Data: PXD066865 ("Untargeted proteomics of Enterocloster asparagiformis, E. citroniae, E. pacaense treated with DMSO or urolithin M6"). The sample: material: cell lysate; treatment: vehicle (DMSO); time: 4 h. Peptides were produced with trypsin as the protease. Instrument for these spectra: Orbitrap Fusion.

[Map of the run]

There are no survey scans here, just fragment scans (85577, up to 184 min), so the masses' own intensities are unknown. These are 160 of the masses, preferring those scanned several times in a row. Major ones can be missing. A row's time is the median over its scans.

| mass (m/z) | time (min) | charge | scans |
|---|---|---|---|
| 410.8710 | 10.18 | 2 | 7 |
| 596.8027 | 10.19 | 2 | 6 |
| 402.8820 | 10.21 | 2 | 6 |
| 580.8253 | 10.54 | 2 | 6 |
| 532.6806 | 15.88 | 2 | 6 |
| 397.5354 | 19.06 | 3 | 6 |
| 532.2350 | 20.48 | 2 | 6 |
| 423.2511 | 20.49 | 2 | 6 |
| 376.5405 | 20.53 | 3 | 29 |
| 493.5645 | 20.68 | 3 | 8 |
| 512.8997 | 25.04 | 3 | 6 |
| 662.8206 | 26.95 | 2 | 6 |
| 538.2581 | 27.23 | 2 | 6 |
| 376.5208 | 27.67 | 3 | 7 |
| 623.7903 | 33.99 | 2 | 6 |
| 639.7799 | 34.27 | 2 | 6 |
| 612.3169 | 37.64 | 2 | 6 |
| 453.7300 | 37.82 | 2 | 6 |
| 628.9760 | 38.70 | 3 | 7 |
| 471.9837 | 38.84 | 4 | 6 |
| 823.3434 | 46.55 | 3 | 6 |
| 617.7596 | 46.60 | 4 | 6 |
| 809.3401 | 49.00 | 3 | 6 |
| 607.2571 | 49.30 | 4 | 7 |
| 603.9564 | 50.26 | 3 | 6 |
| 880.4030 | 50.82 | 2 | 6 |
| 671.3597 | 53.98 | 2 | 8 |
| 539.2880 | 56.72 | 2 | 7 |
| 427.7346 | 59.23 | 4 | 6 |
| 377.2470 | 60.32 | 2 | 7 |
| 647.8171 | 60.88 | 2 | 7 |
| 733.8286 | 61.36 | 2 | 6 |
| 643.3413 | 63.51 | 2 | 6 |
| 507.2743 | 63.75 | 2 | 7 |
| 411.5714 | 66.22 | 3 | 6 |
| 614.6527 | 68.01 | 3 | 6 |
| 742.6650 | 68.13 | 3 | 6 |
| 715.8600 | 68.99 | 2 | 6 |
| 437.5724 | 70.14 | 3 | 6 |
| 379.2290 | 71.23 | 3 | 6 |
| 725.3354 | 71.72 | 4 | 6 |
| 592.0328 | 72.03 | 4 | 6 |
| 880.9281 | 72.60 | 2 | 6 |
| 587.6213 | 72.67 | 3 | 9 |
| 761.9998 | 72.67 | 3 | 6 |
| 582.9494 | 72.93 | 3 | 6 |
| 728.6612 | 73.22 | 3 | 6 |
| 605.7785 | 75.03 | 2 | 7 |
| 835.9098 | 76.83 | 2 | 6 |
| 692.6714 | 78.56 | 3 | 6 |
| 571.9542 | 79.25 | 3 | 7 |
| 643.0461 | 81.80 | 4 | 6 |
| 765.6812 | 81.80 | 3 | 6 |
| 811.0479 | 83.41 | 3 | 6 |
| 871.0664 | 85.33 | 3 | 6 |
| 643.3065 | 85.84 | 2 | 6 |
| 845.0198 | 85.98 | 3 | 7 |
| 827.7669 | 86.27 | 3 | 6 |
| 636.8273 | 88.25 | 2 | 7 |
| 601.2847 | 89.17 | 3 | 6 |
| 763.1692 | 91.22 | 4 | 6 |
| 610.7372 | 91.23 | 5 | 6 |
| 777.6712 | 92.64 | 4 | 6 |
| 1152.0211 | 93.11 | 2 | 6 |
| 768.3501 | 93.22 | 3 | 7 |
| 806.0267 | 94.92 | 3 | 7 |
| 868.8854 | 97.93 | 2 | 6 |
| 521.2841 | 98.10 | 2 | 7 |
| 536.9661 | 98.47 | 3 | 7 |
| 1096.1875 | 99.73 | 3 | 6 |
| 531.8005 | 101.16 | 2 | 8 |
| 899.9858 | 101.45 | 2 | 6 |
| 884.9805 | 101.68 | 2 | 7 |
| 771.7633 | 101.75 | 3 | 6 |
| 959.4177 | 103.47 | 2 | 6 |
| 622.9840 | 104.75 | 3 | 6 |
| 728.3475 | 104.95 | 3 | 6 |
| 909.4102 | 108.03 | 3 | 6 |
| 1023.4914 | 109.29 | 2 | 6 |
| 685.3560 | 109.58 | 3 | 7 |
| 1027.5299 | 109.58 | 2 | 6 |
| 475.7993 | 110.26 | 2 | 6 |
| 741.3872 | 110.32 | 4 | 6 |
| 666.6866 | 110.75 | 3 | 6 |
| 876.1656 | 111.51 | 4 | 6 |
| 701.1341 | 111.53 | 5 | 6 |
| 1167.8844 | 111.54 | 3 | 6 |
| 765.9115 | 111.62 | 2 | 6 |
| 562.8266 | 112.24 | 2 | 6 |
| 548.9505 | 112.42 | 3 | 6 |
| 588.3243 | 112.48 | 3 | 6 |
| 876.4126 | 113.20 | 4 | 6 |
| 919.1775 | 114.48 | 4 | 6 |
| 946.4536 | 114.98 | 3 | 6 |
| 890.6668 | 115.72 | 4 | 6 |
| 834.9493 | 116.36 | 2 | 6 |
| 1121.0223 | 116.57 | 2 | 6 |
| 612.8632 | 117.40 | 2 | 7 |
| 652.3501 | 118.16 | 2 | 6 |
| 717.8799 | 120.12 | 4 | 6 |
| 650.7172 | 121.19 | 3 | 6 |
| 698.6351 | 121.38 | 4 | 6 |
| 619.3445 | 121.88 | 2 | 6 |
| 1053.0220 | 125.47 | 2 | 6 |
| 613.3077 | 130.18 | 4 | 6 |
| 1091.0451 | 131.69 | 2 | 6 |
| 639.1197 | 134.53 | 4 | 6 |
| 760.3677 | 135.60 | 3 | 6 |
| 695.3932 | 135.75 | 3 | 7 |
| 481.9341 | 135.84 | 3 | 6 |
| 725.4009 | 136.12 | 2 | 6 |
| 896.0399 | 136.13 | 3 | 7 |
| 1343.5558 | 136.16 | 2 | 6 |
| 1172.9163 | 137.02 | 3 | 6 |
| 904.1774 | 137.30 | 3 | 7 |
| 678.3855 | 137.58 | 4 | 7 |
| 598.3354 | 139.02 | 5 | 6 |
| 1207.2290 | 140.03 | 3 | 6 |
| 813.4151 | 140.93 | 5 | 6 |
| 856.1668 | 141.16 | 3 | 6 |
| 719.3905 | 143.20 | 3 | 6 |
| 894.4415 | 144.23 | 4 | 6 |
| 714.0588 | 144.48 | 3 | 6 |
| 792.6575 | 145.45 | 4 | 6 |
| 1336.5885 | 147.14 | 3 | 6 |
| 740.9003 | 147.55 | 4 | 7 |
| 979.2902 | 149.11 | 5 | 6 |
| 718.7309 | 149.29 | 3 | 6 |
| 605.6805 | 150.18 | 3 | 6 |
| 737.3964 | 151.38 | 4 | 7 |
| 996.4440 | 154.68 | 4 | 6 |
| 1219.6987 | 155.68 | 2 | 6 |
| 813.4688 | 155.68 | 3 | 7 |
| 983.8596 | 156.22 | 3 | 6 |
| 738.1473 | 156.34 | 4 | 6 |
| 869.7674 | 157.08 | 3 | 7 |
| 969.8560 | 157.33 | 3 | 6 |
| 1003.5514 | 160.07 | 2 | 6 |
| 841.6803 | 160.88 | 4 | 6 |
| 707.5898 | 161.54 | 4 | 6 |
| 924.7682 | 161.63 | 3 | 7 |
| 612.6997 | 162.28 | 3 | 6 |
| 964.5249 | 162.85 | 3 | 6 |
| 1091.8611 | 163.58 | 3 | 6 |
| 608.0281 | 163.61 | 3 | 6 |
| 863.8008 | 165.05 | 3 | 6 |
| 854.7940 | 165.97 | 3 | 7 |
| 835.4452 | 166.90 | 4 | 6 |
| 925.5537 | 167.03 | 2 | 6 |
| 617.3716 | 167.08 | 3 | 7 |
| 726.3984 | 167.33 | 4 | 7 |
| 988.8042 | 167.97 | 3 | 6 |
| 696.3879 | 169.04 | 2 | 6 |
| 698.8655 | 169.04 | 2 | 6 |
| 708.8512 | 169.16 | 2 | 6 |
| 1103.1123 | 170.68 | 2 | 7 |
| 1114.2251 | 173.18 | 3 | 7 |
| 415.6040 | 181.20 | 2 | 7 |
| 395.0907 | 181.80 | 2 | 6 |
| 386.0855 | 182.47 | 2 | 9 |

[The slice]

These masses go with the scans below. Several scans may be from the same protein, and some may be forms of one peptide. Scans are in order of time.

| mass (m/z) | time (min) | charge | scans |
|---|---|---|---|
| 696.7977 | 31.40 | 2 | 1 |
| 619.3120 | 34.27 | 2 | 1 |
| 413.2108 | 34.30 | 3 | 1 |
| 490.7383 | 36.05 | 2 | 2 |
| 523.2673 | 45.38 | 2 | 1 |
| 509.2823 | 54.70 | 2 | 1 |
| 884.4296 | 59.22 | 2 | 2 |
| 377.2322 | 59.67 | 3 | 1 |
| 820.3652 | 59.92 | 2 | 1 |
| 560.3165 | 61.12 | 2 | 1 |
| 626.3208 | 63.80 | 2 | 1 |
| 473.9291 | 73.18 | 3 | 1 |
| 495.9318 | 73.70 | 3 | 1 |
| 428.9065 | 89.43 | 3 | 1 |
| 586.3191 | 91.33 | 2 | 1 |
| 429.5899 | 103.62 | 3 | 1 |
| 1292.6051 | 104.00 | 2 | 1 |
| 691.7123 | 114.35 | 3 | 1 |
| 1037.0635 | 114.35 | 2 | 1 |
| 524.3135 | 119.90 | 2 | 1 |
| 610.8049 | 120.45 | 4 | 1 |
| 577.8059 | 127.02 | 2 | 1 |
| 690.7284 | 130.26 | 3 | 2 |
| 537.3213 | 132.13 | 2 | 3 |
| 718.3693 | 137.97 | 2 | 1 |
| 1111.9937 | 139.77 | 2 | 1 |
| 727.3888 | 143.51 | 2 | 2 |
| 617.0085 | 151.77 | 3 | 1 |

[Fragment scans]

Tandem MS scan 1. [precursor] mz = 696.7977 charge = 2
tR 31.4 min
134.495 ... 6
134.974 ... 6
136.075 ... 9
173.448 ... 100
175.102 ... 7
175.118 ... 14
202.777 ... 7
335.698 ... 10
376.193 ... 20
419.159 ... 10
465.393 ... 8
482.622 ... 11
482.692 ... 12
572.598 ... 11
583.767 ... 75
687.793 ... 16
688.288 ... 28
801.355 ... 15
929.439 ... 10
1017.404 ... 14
Leading candidate: no peptide assigned

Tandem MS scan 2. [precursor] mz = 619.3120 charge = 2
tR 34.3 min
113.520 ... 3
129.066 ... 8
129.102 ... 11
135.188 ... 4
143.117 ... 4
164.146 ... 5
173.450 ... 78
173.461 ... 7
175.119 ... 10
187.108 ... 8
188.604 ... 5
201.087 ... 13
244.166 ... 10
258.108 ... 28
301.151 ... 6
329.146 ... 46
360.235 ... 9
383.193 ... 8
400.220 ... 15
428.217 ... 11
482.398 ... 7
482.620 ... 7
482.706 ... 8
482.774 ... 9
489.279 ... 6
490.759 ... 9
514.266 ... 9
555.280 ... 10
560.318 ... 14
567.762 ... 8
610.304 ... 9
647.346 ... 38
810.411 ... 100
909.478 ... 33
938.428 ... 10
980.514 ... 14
Leading candidate: AGEAVYSAEGKR
Assignment confidence: 99%
Protein: LL-diaminopimelate aminotransferase (dapL, C0CXE4, [Clostridium] asparagiforme)
Annotated peaks: 810.411 y7, 329.146 b4, 647.346 y6, 909.478 y8, 258.108 b3, 400.220 a5, 560.318 y5, 980.514 y9, 201.087 internal EA, 428.217 b5, 175.119 y1, 555.280 y10(2+), 490.759 y9(2+), 610.304 precursor-H2O(2+), 360.235 y3, 129.066 b2, 301.151 a4, 489.279 y4

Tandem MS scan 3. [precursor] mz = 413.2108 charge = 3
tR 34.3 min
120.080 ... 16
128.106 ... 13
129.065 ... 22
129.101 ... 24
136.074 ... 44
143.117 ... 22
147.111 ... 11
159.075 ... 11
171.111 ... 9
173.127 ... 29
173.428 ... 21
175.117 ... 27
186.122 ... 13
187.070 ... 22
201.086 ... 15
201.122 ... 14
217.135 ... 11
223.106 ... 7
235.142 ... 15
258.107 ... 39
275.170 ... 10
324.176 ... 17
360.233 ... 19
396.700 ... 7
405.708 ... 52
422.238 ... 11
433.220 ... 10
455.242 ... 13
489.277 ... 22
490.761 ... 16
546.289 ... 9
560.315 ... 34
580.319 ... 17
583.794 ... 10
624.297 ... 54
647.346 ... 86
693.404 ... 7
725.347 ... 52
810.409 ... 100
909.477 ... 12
Same neutral mass as scan 2, at another charge and at about the same time. Shared peaks include that scan's y1, y3, y4, y5, y6, y7, y8 and y9(2+).
Leading candidate: AGEAVYSAEGKR
Assignment confidence: 99%
Protein: LL-diaminopimelate aminotransferase (dapL, C0CXE4, [Clostridium] asparagiforme)
Annotated peaks: 810.409 y7, 647.346 y6, 405.708 y7(2+), 136.074 imm Y, 258.107 b3, 560.315 y5, 175.117 y1, 143.117 internal AV-CO, 129.065 b2, 187.070 internal GE, 489.277 y4, 360.233 y3, 324.176 y6(2+), 490.761 y9(2+), 201.086 internal EA, 186.122 internal GK, 455.242 y8(2+), 909.477 y8, 159.075 internal SA, 583.794 y11(2+), 171.111 internal AV, 396.700 y7-H2O(2+)

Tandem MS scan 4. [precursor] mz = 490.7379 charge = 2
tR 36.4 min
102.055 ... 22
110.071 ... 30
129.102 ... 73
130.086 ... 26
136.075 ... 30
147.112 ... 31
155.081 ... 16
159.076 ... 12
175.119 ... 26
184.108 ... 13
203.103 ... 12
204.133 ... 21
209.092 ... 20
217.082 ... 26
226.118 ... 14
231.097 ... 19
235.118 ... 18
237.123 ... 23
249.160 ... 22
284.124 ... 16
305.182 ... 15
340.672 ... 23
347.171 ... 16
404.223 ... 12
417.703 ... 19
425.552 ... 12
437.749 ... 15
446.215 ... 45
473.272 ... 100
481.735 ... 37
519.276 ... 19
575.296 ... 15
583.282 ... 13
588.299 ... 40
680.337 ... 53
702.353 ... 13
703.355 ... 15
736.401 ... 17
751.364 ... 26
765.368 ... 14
Leading candidate: AGTYDPATGK
Assignment confidence: 99%
Protein: LL-diaminopimelate aminotransferase (dapL, C0CXE4, [Clostridium] asparagiforme)
Annotated peaks: 473.272 y5, 129.102 y1-H2O, 446.215 y9-H2O(2+), 588.299 y6, 481.735 precursor-H2O(2+), 147.112 y1, 136.075 imm Y, 130.086 y1-NH3, 751.364 y7, 204.133 y2, 417.703 y8-H2O(2+), 284.124 internal DPA, 305.182 y3

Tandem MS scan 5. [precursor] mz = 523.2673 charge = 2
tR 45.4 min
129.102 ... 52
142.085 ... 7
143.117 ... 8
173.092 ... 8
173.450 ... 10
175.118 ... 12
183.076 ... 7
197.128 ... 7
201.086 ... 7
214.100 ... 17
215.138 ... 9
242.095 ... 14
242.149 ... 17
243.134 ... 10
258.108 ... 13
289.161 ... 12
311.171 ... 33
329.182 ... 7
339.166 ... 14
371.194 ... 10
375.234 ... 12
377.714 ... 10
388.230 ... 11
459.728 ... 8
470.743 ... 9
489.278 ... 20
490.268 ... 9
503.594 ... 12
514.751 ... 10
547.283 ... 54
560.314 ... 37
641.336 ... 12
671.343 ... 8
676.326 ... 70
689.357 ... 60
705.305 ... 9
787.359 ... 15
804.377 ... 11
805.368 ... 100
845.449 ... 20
Leading candidate: EAGVEATVGGR
Assignment confidence: 99%
Protein: GTP diphosphokinase (ABID13_004278, A0A3E2VCF5, Enterocloster citroniae)
Annotated peaks: 689.357 y7, 560.314 y6, 489.278 y5, 845.449 y9, 339.166 b4-H2O, 258.108 b3, 175.118 y1, 289.161 y3, 388.230 y4, 514.751 precursor-NH3(2+), 173.092 a2, 671.343 y7-H2O, 183.076 b2-H2O, 329.182 internal ATVG, 201.086 b2
Likely also present: AGIEEGDTVR, charge 2, m/z 523.76; its peaks: 242.149 b3, 371.194 b4, 375.234 y3, 547.283 y5, 676.326 y6, 805.368 y7

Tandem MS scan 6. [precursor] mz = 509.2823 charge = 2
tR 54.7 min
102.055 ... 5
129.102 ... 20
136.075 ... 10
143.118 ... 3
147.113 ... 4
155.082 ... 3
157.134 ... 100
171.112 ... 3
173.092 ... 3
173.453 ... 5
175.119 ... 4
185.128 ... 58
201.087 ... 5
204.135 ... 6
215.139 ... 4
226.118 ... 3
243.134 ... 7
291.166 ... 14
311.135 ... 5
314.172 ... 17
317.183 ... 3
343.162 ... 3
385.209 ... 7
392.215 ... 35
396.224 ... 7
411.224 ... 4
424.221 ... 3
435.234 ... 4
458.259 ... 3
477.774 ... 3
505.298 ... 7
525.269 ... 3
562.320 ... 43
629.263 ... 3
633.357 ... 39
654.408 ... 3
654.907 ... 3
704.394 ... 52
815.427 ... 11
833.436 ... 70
Leading candidate: ALEAAGITSGK
Assignment confidence: 99%
Protein: Periplasmic binding protein domain-containing protein (CLOSTASPAR_06773, C0DBW6, [Clostridium] asparagiforme)
Annotated peaks: 157.134 a2, 833.436 y9, 185.128 b2, 704.394 y8, 562.320 y6, 633.357 y7, 392.215 y4, 129.102 y1-H2O, 314.172 b3, 291.166 y3, 815.427 y9-H2O, 385.209 b4, 505.298 y5, 243.134 internal LE, 204.135 y2, 201.087 internal EA, 102.055 imm E, 215.139 internal IT, 147.113 y1, 143.118 internal GI-CO, 173.092 internal EA-CO, 171.112 internal GI, 317.183 y7(2+)

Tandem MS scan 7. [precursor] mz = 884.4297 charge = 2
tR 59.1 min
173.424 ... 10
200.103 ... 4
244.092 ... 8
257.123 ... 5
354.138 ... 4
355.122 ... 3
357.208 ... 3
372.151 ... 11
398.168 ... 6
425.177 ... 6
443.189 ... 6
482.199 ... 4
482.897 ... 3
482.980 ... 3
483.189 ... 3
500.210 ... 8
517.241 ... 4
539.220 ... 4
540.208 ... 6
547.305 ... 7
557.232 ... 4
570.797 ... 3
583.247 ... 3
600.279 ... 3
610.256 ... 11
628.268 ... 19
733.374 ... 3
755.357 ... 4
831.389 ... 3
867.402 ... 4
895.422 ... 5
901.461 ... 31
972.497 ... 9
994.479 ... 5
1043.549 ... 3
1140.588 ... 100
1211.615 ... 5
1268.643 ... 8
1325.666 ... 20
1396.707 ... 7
Leading candidate: DGAQAGGAPAAPAADTAEVK
Assignment confidence: 99%
Protein: Periplasmic binding protein domain-containing protein (CLOSTASPAR_06773, C0DBW6, [Clostridium] asparagiforme)
Annotated peaks: 1140.588 y12, 901.461 y9, 1325.666 y15, 628.268 b8, 372.151 b4, 610.256 b8-H2O, 972.497 y10, 500.210 b6, 1268.643 y14, 244.092 b3, 1396.707 y16, 547.305 y5, 540.208 b7-NH3, 443.189 b5, 425.177 b5-H2O, 1211.615 y13, 257.123 internal GAQ, 557.232 b7, 482.199 b6-H2O, 200.103 internal AQ, 354.138 b4-H2O, 539.220 b7-H2O, 867.402 b11, 357.208 y3-H2O, 1043.549 y11, 570.797 y12(2+), 355.122 b4-NH3, 733.374 y7, 483.189 b6-NH3

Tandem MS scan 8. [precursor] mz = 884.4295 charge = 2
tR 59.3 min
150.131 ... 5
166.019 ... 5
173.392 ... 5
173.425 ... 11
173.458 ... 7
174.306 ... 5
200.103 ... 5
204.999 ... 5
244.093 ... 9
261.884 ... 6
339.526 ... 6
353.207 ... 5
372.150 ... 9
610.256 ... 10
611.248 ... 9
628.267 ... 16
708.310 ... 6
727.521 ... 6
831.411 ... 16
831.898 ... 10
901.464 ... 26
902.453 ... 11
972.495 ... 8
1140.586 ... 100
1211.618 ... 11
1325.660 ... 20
Same precursor as scan 7 and at about the same time. Recurring here: that scan's b3, b4, b8, y9, y10, y12, y13 and y15.
Leading candidate: DGAQAGGAPAAPAADTAEVK
Assignment confidence: 90%
Protein: Periplasmic binding protein domain-containing protein (CLOSTASPAR_06773, C0DBW6, [Clostridium] asparagiforme)
Annotated peaks: 1140.586 y12, 901.464 y9, 1325.660 y15, 628.267 b8, 1211.618 y13, 610.256 b8-H2O, 372.150 b4, 611.248 b8-NH3, 244.093 b3, 972.495 y10, 200.103 internal AQ

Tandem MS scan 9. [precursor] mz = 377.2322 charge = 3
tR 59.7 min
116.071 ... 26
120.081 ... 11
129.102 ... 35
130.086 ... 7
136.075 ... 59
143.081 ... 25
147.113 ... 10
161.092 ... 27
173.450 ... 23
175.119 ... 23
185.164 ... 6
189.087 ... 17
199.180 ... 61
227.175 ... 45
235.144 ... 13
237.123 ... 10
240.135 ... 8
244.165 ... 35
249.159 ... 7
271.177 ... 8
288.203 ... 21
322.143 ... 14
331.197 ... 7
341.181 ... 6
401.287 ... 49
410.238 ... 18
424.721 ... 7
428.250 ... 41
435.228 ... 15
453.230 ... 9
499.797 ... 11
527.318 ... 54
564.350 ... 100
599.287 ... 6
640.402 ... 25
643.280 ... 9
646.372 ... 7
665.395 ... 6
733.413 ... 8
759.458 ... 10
Leading candidate: unassigned

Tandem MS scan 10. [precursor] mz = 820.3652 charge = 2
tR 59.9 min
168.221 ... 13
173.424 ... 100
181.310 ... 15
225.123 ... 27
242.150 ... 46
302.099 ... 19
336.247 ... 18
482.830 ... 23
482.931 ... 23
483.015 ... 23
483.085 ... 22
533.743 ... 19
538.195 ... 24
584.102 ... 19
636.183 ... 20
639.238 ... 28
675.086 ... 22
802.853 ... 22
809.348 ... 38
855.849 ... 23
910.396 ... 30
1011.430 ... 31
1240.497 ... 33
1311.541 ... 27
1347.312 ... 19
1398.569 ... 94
Leading candidate: LQSANDTTGLTDSC[+58.0055]R
Assignment confidence: 90%
Protein: GntR family transcriptional regulator (WMQ36_08010, A0ABV1D3D7, Enterocloster hominis)
Annotated peaks: 1398.569 y13, 242.150 b2, 809.348 y7, 1240.497 y11, 1011.430 y9, 910.396 y8, 639.238 y5, 225.123 b2-NH3, 1311.541 y12, 538.195 y4

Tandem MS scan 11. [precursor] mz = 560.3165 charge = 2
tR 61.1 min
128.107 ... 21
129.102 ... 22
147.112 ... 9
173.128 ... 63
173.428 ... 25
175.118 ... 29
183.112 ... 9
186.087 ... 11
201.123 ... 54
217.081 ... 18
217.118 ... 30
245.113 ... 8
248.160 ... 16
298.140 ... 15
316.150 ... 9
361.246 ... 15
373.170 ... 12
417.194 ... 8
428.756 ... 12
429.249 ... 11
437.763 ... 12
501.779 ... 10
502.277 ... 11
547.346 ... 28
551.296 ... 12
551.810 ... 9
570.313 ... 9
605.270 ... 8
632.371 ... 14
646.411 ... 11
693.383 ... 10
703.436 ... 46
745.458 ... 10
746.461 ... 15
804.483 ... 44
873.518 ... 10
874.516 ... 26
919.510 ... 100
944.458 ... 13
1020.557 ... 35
Leading candidate: VTDTGVSVITK
Assignment confidence: 99%
Protein: Periplasmic binding protein domain-containing protein (CLOSTASPAR_06773, C0DBW6, [Clostridium] asparagiforme)
Annotated peaks: 919.510 y9, 173.128 a2, 201.123 b2, 703.436 y7, 804.483 y8, 1020.557 y10, 547.346 y5, 129.102 y1-H2O, 217.081 internal TD, 248.160 y2, 361.246 y3, 298.140 b3-H2O, 373.170 internal DTGV, 646.411 y6, 502.277 y10-H2O(2+) isotope, 501.779 y10-H2O(2+), 183.112 b2-H2O, 316.150 b3, 147.112 y1, 417.194 b4

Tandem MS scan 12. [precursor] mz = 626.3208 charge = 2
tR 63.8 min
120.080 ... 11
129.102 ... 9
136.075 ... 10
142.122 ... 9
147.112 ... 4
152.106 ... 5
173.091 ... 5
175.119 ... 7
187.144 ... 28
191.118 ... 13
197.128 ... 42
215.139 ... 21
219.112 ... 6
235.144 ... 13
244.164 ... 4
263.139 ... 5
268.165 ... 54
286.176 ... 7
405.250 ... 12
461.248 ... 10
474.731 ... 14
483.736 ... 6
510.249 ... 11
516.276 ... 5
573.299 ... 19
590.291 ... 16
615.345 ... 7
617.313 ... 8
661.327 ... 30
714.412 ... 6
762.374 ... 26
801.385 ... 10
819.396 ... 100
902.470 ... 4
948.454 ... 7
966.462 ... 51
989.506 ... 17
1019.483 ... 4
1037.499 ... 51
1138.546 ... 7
Leading candidate: LTAFGTAENTAR
Assignment confidence: 99%
Protein: LL-diaminopimelate aminotransferase (dapL, C0CXE4, [Clostridium] asparagiforme)
Annotated peaks: 819.396 y8, 268.165 b3-H2O, 966.462 y9, 1037.499 y10, 197.128 b2-H2O, 661.327 y6, 187.144 a2, 762.374 y7, 215.139 b2, 573.299 b6-H2O, 590.291 y5, 474.731 y9-H2O(2+), 191.118 internal AF-CO, 120.080 imm F, 510.249 y10-H2O(2+), 801.385 y8-H2O, 461.248 y4, 617.313 precursor-H2O(2+), 948.454 y9-H2O, 175.119 y1, 286.176 b3, 1138.546 y11, 483.736 y9(2+), 219.112 internal AF, 173.091 internal TA, 1019.483 y10-H2O

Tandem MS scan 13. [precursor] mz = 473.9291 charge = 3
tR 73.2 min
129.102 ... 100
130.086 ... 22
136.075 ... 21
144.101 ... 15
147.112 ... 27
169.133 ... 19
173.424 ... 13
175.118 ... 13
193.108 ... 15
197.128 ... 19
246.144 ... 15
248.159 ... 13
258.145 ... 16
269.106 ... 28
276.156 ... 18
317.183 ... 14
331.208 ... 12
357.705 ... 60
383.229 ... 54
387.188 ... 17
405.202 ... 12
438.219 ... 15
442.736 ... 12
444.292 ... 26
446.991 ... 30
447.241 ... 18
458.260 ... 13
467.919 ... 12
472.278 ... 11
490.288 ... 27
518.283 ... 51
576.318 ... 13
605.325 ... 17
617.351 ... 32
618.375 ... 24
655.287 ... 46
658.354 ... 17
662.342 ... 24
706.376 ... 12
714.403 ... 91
Leading candidate: IKDTFTPVIEEK
Assignment confidence: 99%
Protein: Molybdopterin molybdenumtransferase (GPL26_29720, A0A3E2V738, Enterocloster citroniae)
Annotated peaks: 129.102 y1-H2O, 714.403 y6, 357.705 y6(2+), 518.283 y4, 617.351 y5, 147.112 y1, 130.086 y1-NH3, 276.156 y2, 387.188 y3-H2O, 605.325 b5, 258.145 y2-H2O, 458.260 b4, 405.202 y3, 706.376 b6, 467.919 precursor-H2O(3+)

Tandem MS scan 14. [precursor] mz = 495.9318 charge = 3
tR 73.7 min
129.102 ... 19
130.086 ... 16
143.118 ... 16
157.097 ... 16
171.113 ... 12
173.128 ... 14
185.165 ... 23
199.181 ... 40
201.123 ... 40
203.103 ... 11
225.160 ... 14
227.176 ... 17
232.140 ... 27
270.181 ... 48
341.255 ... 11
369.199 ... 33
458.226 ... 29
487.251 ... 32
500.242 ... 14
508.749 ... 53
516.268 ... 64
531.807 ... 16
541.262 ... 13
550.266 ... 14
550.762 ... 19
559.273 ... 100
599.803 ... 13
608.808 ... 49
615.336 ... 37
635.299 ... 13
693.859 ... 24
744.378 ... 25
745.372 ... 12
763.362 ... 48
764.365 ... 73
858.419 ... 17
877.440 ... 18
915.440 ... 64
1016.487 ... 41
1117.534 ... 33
Leading candidate: VGIVTTGNEVFHGR
Assignment confidence: 99%
Protein: Molybdopterin molybdenumtransferase (GPL26_29720, A0A3E2V738, Enterocloster citroniae)
Annotated peaks: 559.273 y10(2+), 915.440 y8, 516.268 y4, 508.749 y9(2+), 608.808 y11(2+), 270.181 b3, 1016.487 y9, 201.123 internal VT, 615.336 y5, 1117.534 y10, 369.199 y3, 458.226 y8(2+), 232.140 y2, 744.378 y6, 693.859 y13(2+), 129.102 a2, 550.762 y10-NH3(2+), 858.419 y7, 143.118 internal GI-CO, 157.097 b2, 173.128 internal VT-CO, 550.266 y10-H2O(2+), 599.803 y11-H2O(2+), 171.113 internal GI, 203.103 internal TT

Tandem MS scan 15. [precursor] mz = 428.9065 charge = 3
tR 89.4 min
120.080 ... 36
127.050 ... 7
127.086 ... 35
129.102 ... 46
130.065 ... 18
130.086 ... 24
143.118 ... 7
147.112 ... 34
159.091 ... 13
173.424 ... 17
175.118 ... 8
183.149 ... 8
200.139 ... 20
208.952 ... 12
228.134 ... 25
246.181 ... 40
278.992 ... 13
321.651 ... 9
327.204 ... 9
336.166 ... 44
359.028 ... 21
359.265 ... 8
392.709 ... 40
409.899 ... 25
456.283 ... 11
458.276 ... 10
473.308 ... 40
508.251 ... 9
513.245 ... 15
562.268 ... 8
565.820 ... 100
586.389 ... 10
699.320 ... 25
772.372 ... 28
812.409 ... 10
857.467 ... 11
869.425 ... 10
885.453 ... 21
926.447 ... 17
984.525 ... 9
Leading candidate: GPSRDWLNIVK
Assignment confidence: 99%
Protein: GTP diphosphokinase (ABID13_004278, A0A3E2VCF5, Enterocloster citroniae)
Annotated peaks: 565.820 y9(2+), 129.102 y1-H2O, 473.308 y4, 246.181 y2, 127.086 a2, 147.112 y1, 228.134 internal LN, 699.320 b6, 409.899 y10(3+), 130.086 y1-NH3, 200.139 internal LN-CO, 926.447 b8, 513.245 b5, 159.091 imm W, 456.283 y4-NH3, 586.389 y5, 812.409 b7, 327.204 internal NIV, 359.265 y3

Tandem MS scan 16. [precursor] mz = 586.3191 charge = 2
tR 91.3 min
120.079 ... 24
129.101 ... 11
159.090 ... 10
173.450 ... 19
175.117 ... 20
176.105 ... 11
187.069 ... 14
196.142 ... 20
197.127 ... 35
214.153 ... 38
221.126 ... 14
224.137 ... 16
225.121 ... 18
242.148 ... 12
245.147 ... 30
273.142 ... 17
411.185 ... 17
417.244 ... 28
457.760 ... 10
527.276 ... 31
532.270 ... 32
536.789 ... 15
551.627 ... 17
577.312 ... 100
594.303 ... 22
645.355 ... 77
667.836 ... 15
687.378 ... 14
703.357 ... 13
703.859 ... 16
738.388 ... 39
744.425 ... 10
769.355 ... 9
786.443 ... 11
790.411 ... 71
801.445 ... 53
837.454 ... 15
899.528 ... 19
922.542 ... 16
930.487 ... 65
Leading candidate: QIEGVLDIER
Assignment confidence: 99%
Protein: GTP diphosphokinase (ABID13_004278, A0A3E2VCF5, Enterocloster citroniae)
Annotated peaks: 577.312 precursor-H2O(2+), 645.355 y5, 930.487 y8, 801.445 y7, 214.153 a2, 532.270 y4, 527.276 b5, 417.244 y3, 175.117 y1, 225.121 b2-NH3, 411.185 b4-NH3, 224.137 b2-H2O, 187.069 internal EG, 242.148 b2, 744.425 y6

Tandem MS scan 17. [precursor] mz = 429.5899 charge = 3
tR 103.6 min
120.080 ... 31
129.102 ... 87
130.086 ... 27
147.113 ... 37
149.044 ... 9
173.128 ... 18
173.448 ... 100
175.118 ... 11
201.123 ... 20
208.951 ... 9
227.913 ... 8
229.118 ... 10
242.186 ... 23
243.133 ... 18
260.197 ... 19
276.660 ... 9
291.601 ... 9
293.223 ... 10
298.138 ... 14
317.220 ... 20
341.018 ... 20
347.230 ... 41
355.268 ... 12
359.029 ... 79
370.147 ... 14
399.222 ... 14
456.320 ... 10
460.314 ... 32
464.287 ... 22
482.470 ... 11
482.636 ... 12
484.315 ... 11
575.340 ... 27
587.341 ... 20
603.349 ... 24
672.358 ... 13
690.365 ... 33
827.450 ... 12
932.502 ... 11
Leading candidate: IKIELDDLSLK
Assignment confidence: 99%
Protein: GTP diphosphokinase (ABID13_004278, A0A3E2VCF5, Enterocloster citroniae)
Annotated peaks: 129.102 y1-H2O, 347.230 y3, 147.113 y1, 690.365 y6, 460.314 y4, 130.086 y1-NH3, 575.340 y5, 242.186 b2, 587.341 y10(2+), 260.197 y2, 672.358 y6-H2O, 355.268 b3, 827.450 b7, 484.315 b4, 932.502 y8, 456.320 a4

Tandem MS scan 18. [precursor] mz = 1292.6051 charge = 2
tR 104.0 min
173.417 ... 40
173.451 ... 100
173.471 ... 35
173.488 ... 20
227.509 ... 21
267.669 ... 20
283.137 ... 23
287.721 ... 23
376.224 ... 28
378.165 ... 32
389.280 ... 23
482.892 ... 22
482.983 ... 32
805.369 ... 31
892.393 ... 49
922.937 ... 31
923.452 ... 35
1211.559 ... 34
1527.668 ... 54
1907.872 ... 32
Leading candidate: LVYVDSPANVDAEATFSTDNEAAGK
Assignment confidence: 60%
Protein: Periplasmic binding protein domain-containing protein (CLOSTASPAR_06773, C0DBW6, [Clostridium] asparagiforme), if the peptide is right
Annotated peaks: 892.393 y9, 1211.559 y12, 1907.872 y19, 378.165 internal YVD, 805.369 y8, 376.224 b3

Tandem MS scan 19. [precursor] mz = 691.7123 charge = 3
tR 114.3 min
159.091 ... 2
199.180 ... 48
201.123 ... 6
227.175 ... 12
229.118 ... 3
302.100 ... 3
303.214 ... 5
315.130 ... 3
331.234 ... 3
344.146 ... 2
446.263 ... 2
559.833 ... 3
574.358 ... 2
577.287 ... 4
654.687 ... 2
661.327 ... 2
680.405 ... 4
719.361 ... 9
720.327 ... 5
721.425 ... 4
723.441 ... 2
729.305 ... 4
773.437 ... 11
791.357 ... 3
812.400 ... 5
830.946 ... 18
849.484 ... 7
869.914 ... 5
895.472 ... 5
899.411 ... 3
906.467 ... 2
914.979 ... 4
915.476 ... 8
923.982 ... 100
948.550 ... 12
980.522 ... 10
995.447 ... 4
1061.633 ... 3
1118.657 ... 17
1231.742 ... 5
Leading candidate: LIGEDGEQLGIVQFKDALK
Assignment confidence: 99%
Protein: Translation initiation factor IF-3 (infC, A0ABV1DCA2, Enterocloster hominis)
Annotated peaks: 923.982 y17(2+), 199.180 a2, 830.946 y15(2+), 1118.657 y10, 948.550 y8, 227.175 b2, 773.437 y14(2+), 980.522 y18(2+), 915.476 y17-NH3(2+), 849.484 y7, 1231.742 y11, 895.472 y16(2+), 914.979 y17-H2O(2+), 680.405 y12(2+), 721.425 y6, 315.130 internal GEQ, 1061.633 y9, 331.234 y3, 302.100 internal GED, 559.833 y10(2+), 446.263 y4, 574.358 y5

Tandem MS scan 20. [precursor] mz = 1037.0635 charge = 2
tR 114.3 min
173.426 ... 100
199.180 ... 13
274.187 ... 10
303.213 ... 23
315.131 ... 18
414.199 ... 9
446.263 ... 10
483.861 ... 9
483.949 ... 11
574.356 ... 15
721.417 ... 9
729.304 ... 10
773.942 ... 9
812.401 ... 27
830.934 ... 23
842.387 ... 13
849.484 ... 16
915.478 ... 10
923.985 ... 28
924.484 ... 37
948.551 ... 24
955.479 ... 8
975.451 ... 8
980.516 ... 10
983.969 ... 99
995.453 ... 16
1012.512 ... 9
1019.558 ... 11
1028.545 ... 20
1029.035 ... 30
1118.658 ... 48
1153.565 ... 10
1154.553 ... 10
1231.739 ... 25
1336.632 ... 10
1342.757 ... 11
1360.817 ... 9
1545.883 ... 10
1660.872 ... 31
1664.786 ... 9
The same neutral mass as scan 19, in a different charge state and at about the same time. Recurring here: scan 19's y6, y7, y8, y10, y11, y15(2+), y17(2+) and y18(2+).
Leading candidate: LIGEDGEQLGIVQFKDALK
Assignment confidence: 99%
Protein: Translation initiation factor IF-3 (infC, A0ABV1DCA2, Enterocloster hominis)
Annotated peaks: 1118.658 y10, 924.484 y17(2+) isotope, 1660.872 y15, 923.985 y17(2+), 1231.739 y11, 948.551 y8, 830.934 y15(2+), 1028.545 precursor-NH3(2+), 315.131 internal GEQ, 995.453 b10-NH3, 849.484 y7, 574.356 y5, 199.180 a2, 842.387 b8, 1342.757 y12-NH3, 446.263 y4, 980.516 y18(2+), 1545.883 y14, 915.478 y17-NH3(2+), 1012.512 b10, 721.417 y6, 955.479 b9

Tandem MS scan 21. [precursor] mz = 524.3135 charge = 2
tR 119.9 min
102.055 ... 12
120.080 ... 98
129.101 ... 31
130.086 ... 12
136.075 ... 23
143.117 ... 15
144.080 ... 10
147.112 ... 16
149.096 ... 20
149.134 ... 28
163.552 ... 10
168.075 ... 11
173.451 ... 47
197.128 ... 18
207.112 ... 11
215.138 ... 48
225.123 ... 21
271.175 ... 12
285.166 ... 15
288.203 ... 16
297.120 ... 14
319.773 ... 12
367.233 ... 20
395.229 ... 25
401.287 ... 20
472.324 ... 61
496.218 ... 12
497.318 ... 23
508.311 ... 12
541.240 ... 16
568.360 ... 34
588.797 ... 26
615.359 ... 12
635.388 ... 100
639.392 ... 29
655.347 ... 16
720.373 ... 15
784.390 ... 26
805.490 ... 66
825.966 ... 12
Leading candidate: ELGLYAILR
Assignment confidence: 95%
Protein: Glycerol-3-phosphate responsive antiterminator (CLOSTASPAR_05922, C0D9H2, [Clostridium] asparagiforme)
Annotated peaks: 635.388 y5, 805.490 y7, 472.324 y4, 215.138 a2, 395.229 b4-H2O, 136.075 imm Y, 225.123 b2-H2O, 401.287 y3, 288.203 y2, 271.175 y2-NH3, 102.055 a1

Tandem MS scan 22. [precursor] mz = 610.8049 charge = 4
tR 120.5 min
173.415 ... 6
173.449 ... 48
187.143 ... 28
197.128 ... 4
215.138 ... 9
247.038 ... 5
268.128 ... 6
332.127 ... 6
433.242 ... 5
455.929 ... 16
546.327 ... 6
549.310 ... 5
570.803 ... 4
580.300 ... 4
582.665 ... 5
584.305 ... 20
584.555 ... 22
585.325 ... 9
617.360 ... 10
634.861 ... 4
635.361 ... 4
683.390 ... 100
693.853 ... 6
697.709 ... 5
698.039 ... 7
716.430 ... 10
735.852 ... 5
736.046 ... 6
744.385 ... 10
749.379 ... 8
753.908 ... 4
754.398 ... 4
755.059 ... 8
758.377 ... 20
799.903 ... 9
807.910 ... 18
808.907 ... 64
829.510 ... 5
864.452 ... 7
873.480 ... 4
Leading candidate: no reliable match
Seems to contain ions of: IGKLEHFFTPDTEVIVALSAQK, charge 4, m/z 611.59; its peaks: 433.242 y4, 546.327 y5, 617.360 y6, 716.430 y7, 829.510 y8

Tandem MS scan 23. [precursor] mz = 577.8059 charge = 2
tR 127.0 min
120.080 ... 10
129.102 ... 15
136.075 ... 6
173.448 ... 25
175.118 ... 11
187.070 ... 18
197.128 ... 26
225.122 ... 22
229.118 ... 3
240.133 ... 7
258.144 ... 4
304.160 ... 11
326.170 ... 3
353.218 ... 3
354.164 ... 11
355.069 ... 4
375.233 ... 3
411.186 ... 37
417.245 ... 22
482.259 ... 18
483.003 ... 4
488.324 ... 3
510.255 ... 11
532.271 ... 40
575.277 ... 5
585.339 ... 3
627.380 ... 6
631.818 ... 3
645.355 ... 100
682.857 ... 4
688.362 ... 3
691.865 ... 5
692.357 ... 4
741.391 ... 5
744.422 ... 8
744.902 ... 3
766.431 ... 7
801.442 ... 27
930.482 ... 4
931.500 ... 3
Against scan 16, this peptide measures about 17.03 Da lighter. Shared peaks include that scan's y1, y3, y4, y5, y6, y7 and y8. Shifted by that mass: scan 16's b2 to 225.122, b5 to 510.255.
Leading candidate: [Gln->pyro-Glu]-QIEGVLDIER
Assignment confidence: 99%
Protein: GTP diphosphokinase (ABID13_004278, A0A3E2VCF5, Enterocloster citroniae)
Annotated peaks: 645.355 y5, 532.271 y4, 411.186 b4, 801.442 y7, 197.128 a2, 417.245 y3, 225.122 b2, 187.070 internal EG, 482.259 a5, 175.118 y1, 510.255 b5, 354.164 b3, 304.160 y2, 744.422 y6, 930.482 y8, 326.170 a3, 229.118 internal LD

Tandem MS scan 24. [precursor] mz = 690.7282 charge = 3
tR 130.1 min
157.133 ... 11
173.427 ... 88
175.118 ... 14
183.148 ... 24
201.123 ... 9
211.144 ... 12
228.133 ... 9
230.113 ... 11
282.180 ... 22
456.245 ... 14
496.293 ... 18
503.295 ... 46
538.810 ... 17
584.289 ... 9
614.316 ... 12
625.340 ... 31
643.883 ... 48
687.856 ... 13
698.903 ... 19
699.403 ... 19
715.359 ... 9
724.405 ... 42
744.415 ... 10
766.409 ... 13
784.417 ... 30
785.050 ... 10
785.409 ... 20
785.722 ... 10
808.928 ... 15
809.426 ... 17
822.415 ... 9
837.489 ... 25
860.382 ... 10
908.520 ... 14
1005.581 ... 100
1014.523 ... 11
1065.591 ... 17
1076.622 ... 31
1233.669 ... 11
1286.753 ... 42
Leading candidate: LGIGDVTQPIAPAIVEALHR
Assignment confidence: 99%
Protein: LL-diaminopimelate aminotransferase (dapL, C0CXE4, [Clostridium] asparagiforme)
Annotated peaks: 1005.581 y9, 643.883 y12(2+), 503.295 y9(2+), 724.405 y6, 1286.753 y12, 1076.622 y10, 625.340 y5, 784.417 b8, 837.489 y7, 183.148 internal PI-CO, 282.180 internal PIA, 699.403 y13-NH3(2+), 698.903 y13-H2O(2+), 496.293 y4, 538.810 y10(2+), 1065.591 b11, 456.245 b5, 175.118 y1, 908.520 y8, 766.409 b8-H2O, 211.144 internal PI, 230.113 internal TQ, 1233.669 b13, 201.123 internal VT, 228.133 internal GIG

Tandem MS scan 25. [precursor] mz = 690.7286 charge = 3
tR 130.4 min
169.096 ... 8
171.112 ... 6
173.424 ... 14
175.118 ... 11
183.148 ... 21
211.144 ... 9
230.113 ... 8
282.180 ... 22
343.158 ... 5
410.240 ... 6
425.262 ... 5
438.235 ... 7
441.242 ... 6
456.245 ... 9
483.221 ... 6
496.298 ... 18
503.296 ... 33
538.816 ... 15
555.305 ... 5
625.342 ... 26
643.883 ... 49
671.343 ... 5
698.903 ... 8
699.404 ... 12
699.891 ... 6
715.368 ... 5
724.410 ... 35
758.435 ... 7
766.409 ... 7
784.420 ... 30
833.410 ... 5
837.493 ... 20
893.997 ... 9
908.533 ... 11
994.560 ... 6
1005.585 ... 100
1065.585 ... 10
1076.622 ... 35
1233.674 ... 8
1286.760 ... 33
Same precursor as scan 24 and at about the same time. The peaks in common include scan 24's y7, y8, y9, y9(2+), y10, y10(2+), y12 and y12(2+).
Leading candidate: LGIGDVTQPIAPAIVEALHR
Assignment confidence: 99%
Protein: LL-diaminopimelate aminotransferase (dapL, C0CXE4, [Clostridium] asparagiforme)
Annotated peaks: 1005.585 y9, 643.883 y12(2+), 724.410 y6, 1076.622 y10, 1286.760 y12, 503.296 y9(2+), 784.420 b8, 625.342 y5, 282.180 internal PIA, 183.148 internal PI-CO, 837.493 y7, 496.298 y4, 538.816 y10(2+), 699.404 y13-NH3(2+), 175.118 y1, 908.533 y8, 1065.585 b11, 211.144 internal PI, 893.997 y17(2+), 456.245 b5, 169.096 internal AP, 230.113 internal TQ, 698.903 y13-H2O(2+), 1233.674 b13, 758.435 y14(2+), 766.409 b8-H2O, 438.235 b5-H2O, 410.240 internal QPIA, 994.560 b10, 171.112 b2, 343.158 internal GIGD, 425.262 y3

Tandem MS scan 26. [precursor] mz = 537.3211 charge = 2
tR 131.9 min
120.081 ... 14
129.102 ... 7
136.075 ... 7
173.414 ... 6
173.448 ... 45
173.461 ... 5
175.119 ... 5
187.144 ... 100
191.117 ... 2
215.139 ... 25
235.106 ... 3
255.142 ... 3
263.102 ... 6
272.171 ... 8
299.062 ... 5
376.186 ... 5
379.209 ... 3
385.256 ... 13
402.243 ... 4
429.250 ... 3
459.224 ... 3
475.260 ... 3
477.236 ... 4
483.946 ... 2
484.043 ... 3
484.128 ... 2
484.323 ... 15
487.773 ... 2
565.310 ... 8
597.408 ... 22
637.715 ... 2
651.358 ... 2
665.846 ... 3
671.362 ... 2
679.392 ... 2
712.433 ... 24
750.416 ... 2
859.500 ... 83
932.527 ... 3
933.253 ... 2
Leading candidate: TIFDLVLPR
Assignment confidence: 99%
Protein: Molybdopterin molybdenumtransferase (GPL26_29720, A0A3E2V738, Enterocloster citroniae)
Annotated peaks: 187.144 a2, 859.500 y7, 215.139 b2, 712.433 y6, 597.408 y5, 484.323 y4, 120.081 imm F, 385.256 y3, 272.171 y2, 263.102 internal FD, 175.119 y1, 376.186 internal IFD, 477.236 b4, 255.142 y2-NH3, 235.106 internal FD-CO, 459.224 b4-H2O

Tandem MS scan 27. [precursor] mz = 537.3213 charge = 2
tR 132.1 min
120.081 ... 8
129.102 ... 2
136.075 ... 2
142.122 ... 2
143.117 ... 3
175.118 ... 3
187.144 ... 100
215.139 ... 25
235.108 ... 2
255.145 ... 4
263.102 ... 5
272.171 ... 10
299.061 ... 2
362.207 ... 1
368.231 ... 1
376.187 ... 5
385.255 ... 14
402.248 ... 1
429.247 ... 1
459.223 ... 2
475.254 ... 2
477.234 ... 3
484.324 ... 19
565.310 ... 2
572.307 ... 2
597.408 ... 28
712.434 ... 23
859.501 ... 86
Same precursor as scan 26 and at about the same time. The peaks in common include that scan's b4, y1, y2, y3, y4, y5, y6 and y7.
Leading candidate: TIFDLVLPR
Assignment confidence: 99%
Protein: Molybdopterin molybdenumtransferase (GPL26_29720, A0A3E2V738, Enterocloster citroniae)
Annotated peaks: 187.144 a2, 859.501 y7, 597.408 y5, 215.139 b2, 712.434 y6, 484.324 y4, 385.255 y3, 272.171 y2, 120.081 imm F, 376.187 internal IFD, 263.102 internal FD, 255.145 y2-NH3, 477.234 b4, 175.118 y1, 459.223 b4-H2O, 572.307 b5-H2O, 235.108 internal FD-CO, 475.254 internal FDLV, 368.231 y3-NH3, 362.207 b3

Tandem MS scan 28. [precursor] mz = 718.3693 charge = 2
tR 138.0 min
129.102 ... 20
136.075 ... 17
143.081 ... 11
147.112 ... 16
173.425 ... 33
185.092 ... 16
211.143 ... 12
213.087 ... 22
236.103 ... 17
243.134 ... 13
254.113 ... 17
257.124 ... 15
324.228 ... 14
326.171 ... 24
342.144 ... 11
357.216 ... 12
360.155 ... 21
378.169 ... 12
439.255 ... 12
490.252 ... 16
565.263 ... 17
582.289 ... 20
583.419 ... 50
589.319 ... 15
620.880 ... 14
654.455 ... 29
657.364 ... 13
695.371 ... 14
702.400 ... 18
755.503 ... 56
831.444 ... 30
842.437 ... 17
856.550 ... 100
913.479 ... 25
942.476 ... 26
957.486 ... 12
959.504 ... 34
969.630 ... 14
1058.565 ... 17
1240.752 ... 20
Leading candidate: ETFVQEIVDEVK
Assignment confidence: 99%
Protein: GTP diphosphokinase (ABID13_004278, A0A3E2VCF5, Enterocloster citroniae)
Annotated peaks: 959.504 y8, 831.444 y7, 942.476 y8-NH3, 213.087 b2-H2O, 360.155 b3-H2O, 129.102 y1-H2O, 702.400 y6, 1058.565 y9, 490.252 y4, 147.112 y1, 589.319 y5, 357.216 y3-H2O, 378.169 b3
Likely also present: AANPDIIFAPSSITTAPLIIK, charge 3, m/z 718.41; its peaks: 143.081 b2, 257.124 b3, 582.289 b6, 583.419 y5, 654.455 y6, 695.371 b7, 755.503 y7, 842.437 b8, 856.550 y8, 913.479 b9, 969.630 y9, 1240.752 y12

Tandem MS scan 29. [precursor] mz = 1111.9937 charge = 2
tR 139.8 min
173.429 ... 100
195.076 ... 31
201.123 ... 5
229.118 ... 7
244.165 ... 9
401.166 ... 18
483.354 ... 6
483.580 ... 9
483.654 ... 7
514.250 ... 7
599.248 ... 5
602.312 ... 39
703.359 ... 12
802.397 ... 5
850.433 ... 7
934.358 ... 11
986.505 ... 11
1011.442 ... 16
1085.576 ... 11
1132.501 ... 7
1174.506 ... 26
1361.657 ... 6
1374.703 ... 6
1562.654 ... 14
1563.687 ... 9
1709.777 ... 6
Leading candidate: GDLDLFSDSVYC[+58.0055]FTPSGDVK
Assignment confidence: 90%
Protein: GTP diphosphokinase (ABID13_004278, A0A3E2VCF5, Enterocloster citroniae)
Annotated peaks: 602.312 y6, 1174.506 y10, 401.166 b4, 1011.442 y9, 1562.654 y14, 703.359 y7, 850.433 y8, 514.250 b5

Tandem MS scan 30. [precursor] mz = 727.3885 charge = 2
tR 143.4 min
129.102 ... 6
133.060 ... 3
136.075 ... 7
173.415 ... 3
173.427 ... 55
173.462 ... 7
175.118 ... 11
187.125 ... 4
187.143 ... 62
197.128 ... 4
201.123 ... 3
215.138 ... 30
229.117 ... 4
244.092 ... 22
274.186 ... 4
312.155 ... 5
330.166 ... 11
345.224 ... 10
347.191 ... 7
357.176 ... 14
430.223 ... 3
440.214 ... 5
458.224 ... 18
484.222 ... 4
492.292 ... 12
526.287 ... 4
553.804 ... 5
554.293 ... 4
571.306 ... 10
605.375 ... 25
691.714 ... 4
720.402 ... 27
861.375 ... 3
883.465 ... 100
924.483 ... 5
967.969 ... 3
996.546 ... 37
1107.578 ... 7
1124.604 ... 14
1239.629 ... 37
Leading candidate: TLDQIYDLFAVR
Assignment confidence: 99%
Protein: GTP diphosphokinase (ABID13_004278, A0A3E2VCF5, Enterocloster citroniae)
Annotated peaks: 883.465 y7, 187.143 a2, 996.546 y8, 1239.629 y10, 215.138 b2, 720.402 y6, 605.375 y5, 244.092 internal DQ, 458.224 b4, 1124.604 y9, 357.176 internal LDQ, 492.292 y4, 175.118 y1, 330.166 b3, 571.306 b5, 345.224 y3, 1107.578 y9-NH3, 136.075 imm Y, 312.155 b3-H2O, 553.804 y9-H2O(2+), 440.214 b4-H2O, 197.128 b2-H2O, 229.117 internal LD, 274.186 y2, 201.123 internal LD-CO

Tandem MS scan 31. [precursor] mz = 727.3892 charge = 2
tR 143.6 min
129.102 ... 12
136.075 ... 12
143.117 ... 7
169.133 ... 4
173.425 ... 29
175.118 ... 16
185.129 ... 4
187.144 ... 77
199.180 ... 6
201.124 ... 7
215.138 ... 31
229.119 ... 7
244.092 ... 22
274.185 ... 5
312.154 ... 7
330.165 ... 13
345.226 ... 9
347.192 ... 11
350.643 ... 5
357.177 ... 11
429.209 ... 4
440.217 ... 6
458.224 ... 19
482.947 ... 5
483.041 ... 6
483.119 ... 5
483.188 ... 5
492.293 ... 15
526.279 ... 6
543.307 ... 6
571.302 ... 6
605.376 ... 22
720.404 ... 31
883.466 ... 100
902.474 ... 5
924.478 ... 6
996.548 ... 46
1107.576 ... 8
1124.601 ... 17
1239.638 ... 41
The same precursor as scan 30 and at about the same time. The peaks in common include scan 30's y3, y4, y5, y6, y7, y8, y9 and y10.
Leading candidate: TLDQIYDLFAVR
Assignment confidence: 99%
Protein: GTP diphosphokinase (ABID13_004278, A0A3E2VCF5, Enterocloster citroniae)
Annotated peaks: 883.466 y7, 187.144 a2, 996.548 y8, 1239.638 y10, 215.138 b2, 720.404 y6, 244.092 internal DQ, 605.376 y5, 458.224 b4, 1124.601 y9, 175.118 y1, 492.293 y4, 330.165 b3, 136.075 imm Y, 357.177 internal LDQ, 345.226 y3, 1107.576 y9-NH3, 229.119 internal LD, 312.154 b3-H2O, 201.124 internal LD-CO, 571.302 b5, 440.217 b4-H2O, 274.185 y2

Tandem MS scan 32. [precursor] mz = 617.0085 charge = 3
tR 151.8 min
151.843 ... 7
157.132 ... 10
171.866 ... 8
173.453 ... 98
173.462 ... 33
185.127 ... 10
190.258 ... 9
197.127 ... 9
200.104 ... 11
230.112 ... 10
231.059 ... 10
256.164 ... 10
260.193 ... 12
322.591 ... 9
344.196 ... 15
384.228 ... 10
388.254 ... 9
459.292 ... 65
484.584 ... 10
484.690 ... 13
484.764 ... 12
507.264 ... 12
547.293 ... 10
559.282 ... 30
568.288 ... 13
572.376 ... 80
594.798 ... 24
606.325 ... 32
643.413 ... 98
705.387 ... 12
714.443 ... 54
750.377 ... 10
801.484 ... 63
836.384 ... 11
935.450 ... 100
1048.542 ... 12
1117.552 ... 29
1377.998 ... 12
Leading candidate: VPFVYVDDLSAALAQIK
Assignment confidence: 98%
Protein: RNA methyltransferase, TrmH family (CLOSTASPAR_02273, C0CZ46, [Clostridium] asparagiforme)
Annotated peaks: 935.450 b8, 643.413 y6, 572.376 y5, 459.292 y4, 801.484 y8, 714.443 y7, 606.325 b5, 1117.552 b10-H2O, 344.196 b3, 705.387 b6, 260.193 y2, 1048.542 b9, 200.104 internal AQ, 157.132 internal AL-CO, 185.127 internal AL, 231.059 internal DD, 256.164 internal AAL, 230.112 internal SAA, 388.254 y3, 197.127 b2

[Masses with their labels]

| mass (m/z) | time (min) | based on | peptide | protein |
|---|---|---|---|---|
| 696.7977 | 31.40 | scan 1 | no label | - |
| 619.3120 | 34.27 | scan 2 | AGEAVYSAEGKR | dapL |
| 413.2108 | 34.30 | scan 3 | AGEAVYSAEGKR | dapL |
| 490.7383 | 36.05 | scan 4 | AGTYDPATGK | dapL |
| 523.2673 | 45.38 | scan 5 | EAGVEATVGGR | GTP diphosphokinase (A0A3E2VCF5) |
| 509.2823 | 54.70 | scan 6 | ALEAAGITSGK | Periplasmic binding protein domain-containing protein (C0DBW6) |
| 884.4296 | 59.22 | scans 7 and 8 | DGAQAGGAPAAPAADTAEVK | Periplasmic binding protein domain-containing protein (C0DBW6) |
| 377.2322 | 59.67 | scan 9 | no label | - |
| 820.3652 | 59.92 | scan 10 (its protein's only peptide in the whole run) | LQSANDTTGLTDSC[+58.0055]R | GntR family transcriptional regulator (A0ABV1D3D7) (rests on one peptide) |
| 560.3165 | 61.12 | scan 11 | VTDTGVSVITK | Periplasmic binding protein domain-containing protein (C0DBW6) |
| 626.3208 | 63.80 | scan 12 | LTAFGTAENTAR | dapL |
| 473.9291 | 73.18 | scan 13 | IKDTFTPVIEEK | Molybdopterin molybdenumtransferase (A0A3E2V738) |
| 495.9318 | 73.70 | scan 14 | VGIVTTGNEVFHGR | Molybdopterin molybdenumtransferase (A0A3E2V738) |
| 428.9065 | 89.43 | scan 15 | GPSRDWLNIVK | GTP diphosphokinase (A0A3E2VCF5) |
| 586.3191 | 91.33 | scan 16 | QIEGVLDIER | GTP diphosphokinase (A0A3E2VCF5) |
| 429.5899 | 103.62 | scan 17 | IKIELDDLSLK | GTP diphosphokinase (A0A3E2VCF5) |
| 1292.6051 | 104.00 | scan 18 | LVYVDSPANVDAEATFSTDNEAAGK (uncertain) | Periplasmic binding protein domain-containing protein (C0DBW6), if the peptide is right |
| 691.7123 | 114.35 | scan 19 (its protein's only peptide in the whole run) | LIGEDGEQLGIVQFKDALK | infC (rests on one peptide) |
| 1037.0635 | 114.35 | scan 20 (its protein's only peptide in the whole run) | LIGEDGEQLGIVQFKDALK | infC (rests on one peptide) |
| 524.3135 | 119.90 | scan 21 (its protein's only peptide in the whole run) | ELGLYAILR | Glycerol-3-phosphate responsive antiterminator (C0D9H2) (rests on one peptide) |
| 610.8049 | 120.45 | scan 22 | no label | - |
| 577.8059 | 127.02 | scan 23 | [Gln->pyro-Glu]-QIEGVLDIER | GTP diphosphokinase (A0A3E2VCF5) |
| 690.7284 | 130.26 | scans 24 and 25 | LGIGDVTQPIAPAIVEALHR | dapL |
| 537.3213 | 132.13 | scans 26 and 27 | TIFDLVLPR | Molybdopterin molybdenumtransferase (A0A3E2V738) |
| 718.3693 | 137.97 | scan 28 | ETFVQEIVDEVK | GTP diphosphokinase (A0A3E2VCF5) |
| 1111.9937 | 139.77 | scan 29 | GDLDLFSDSVYC[+58.0055]FTPSGDVK | GTP diphosphokinase (A0A3E2VCF5) |
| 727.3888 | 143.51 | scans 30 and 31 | TLDQIYDLFAVR | GTP diphosphokinase (A0A3E2VCF5) |
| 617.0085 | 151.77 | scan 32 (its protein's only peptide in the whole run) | VPFVYVDDLSAALAQIK | RNA methyltransferase, TrmH family (C0CZ46) (rests on one peptide) |

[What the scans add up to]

- Scans 2, 3, 4, 12, 24 and 25: 4 peptides of LL-diaminopimelate aminotransferase (dapL, C0CXE4, [Clostridium] asparagiforme). These scans cover residues 39-58, 145-154, 297-308 and 385-396 of its 412 residues.
- Scans 5, 15, 16, 17, 23, 28, 29, 30 and 31: 7 peptides of GTP diphosphokinase (ABID13_004278, A0A3E2VCF5, Enterocloster citroniae). These scans cover residues 202-212, 234-245, 250-260, 277-288, 407-426, 481-491 and 749-758 of its 761 residues.
- Scans 6, 7, 8 and 11: 3 peptides of Periplasmic binding protein domain-containing protein (CLOSTASPAR_06773, C0DBW6, [Clostridium] asparagiforme). These scans cover residues 16-46 and 168-178 of its 192 residues. Scan 18 may belong here too.
- Scans 13, 14, 26 and 27: 3 peptides of Molybdopterin molybdenumtransferase (GPL26_29720, A0A3E2V738, Enterocloster citroniae). These scans cover residues 176-201 and 306-314 of its 352 residues.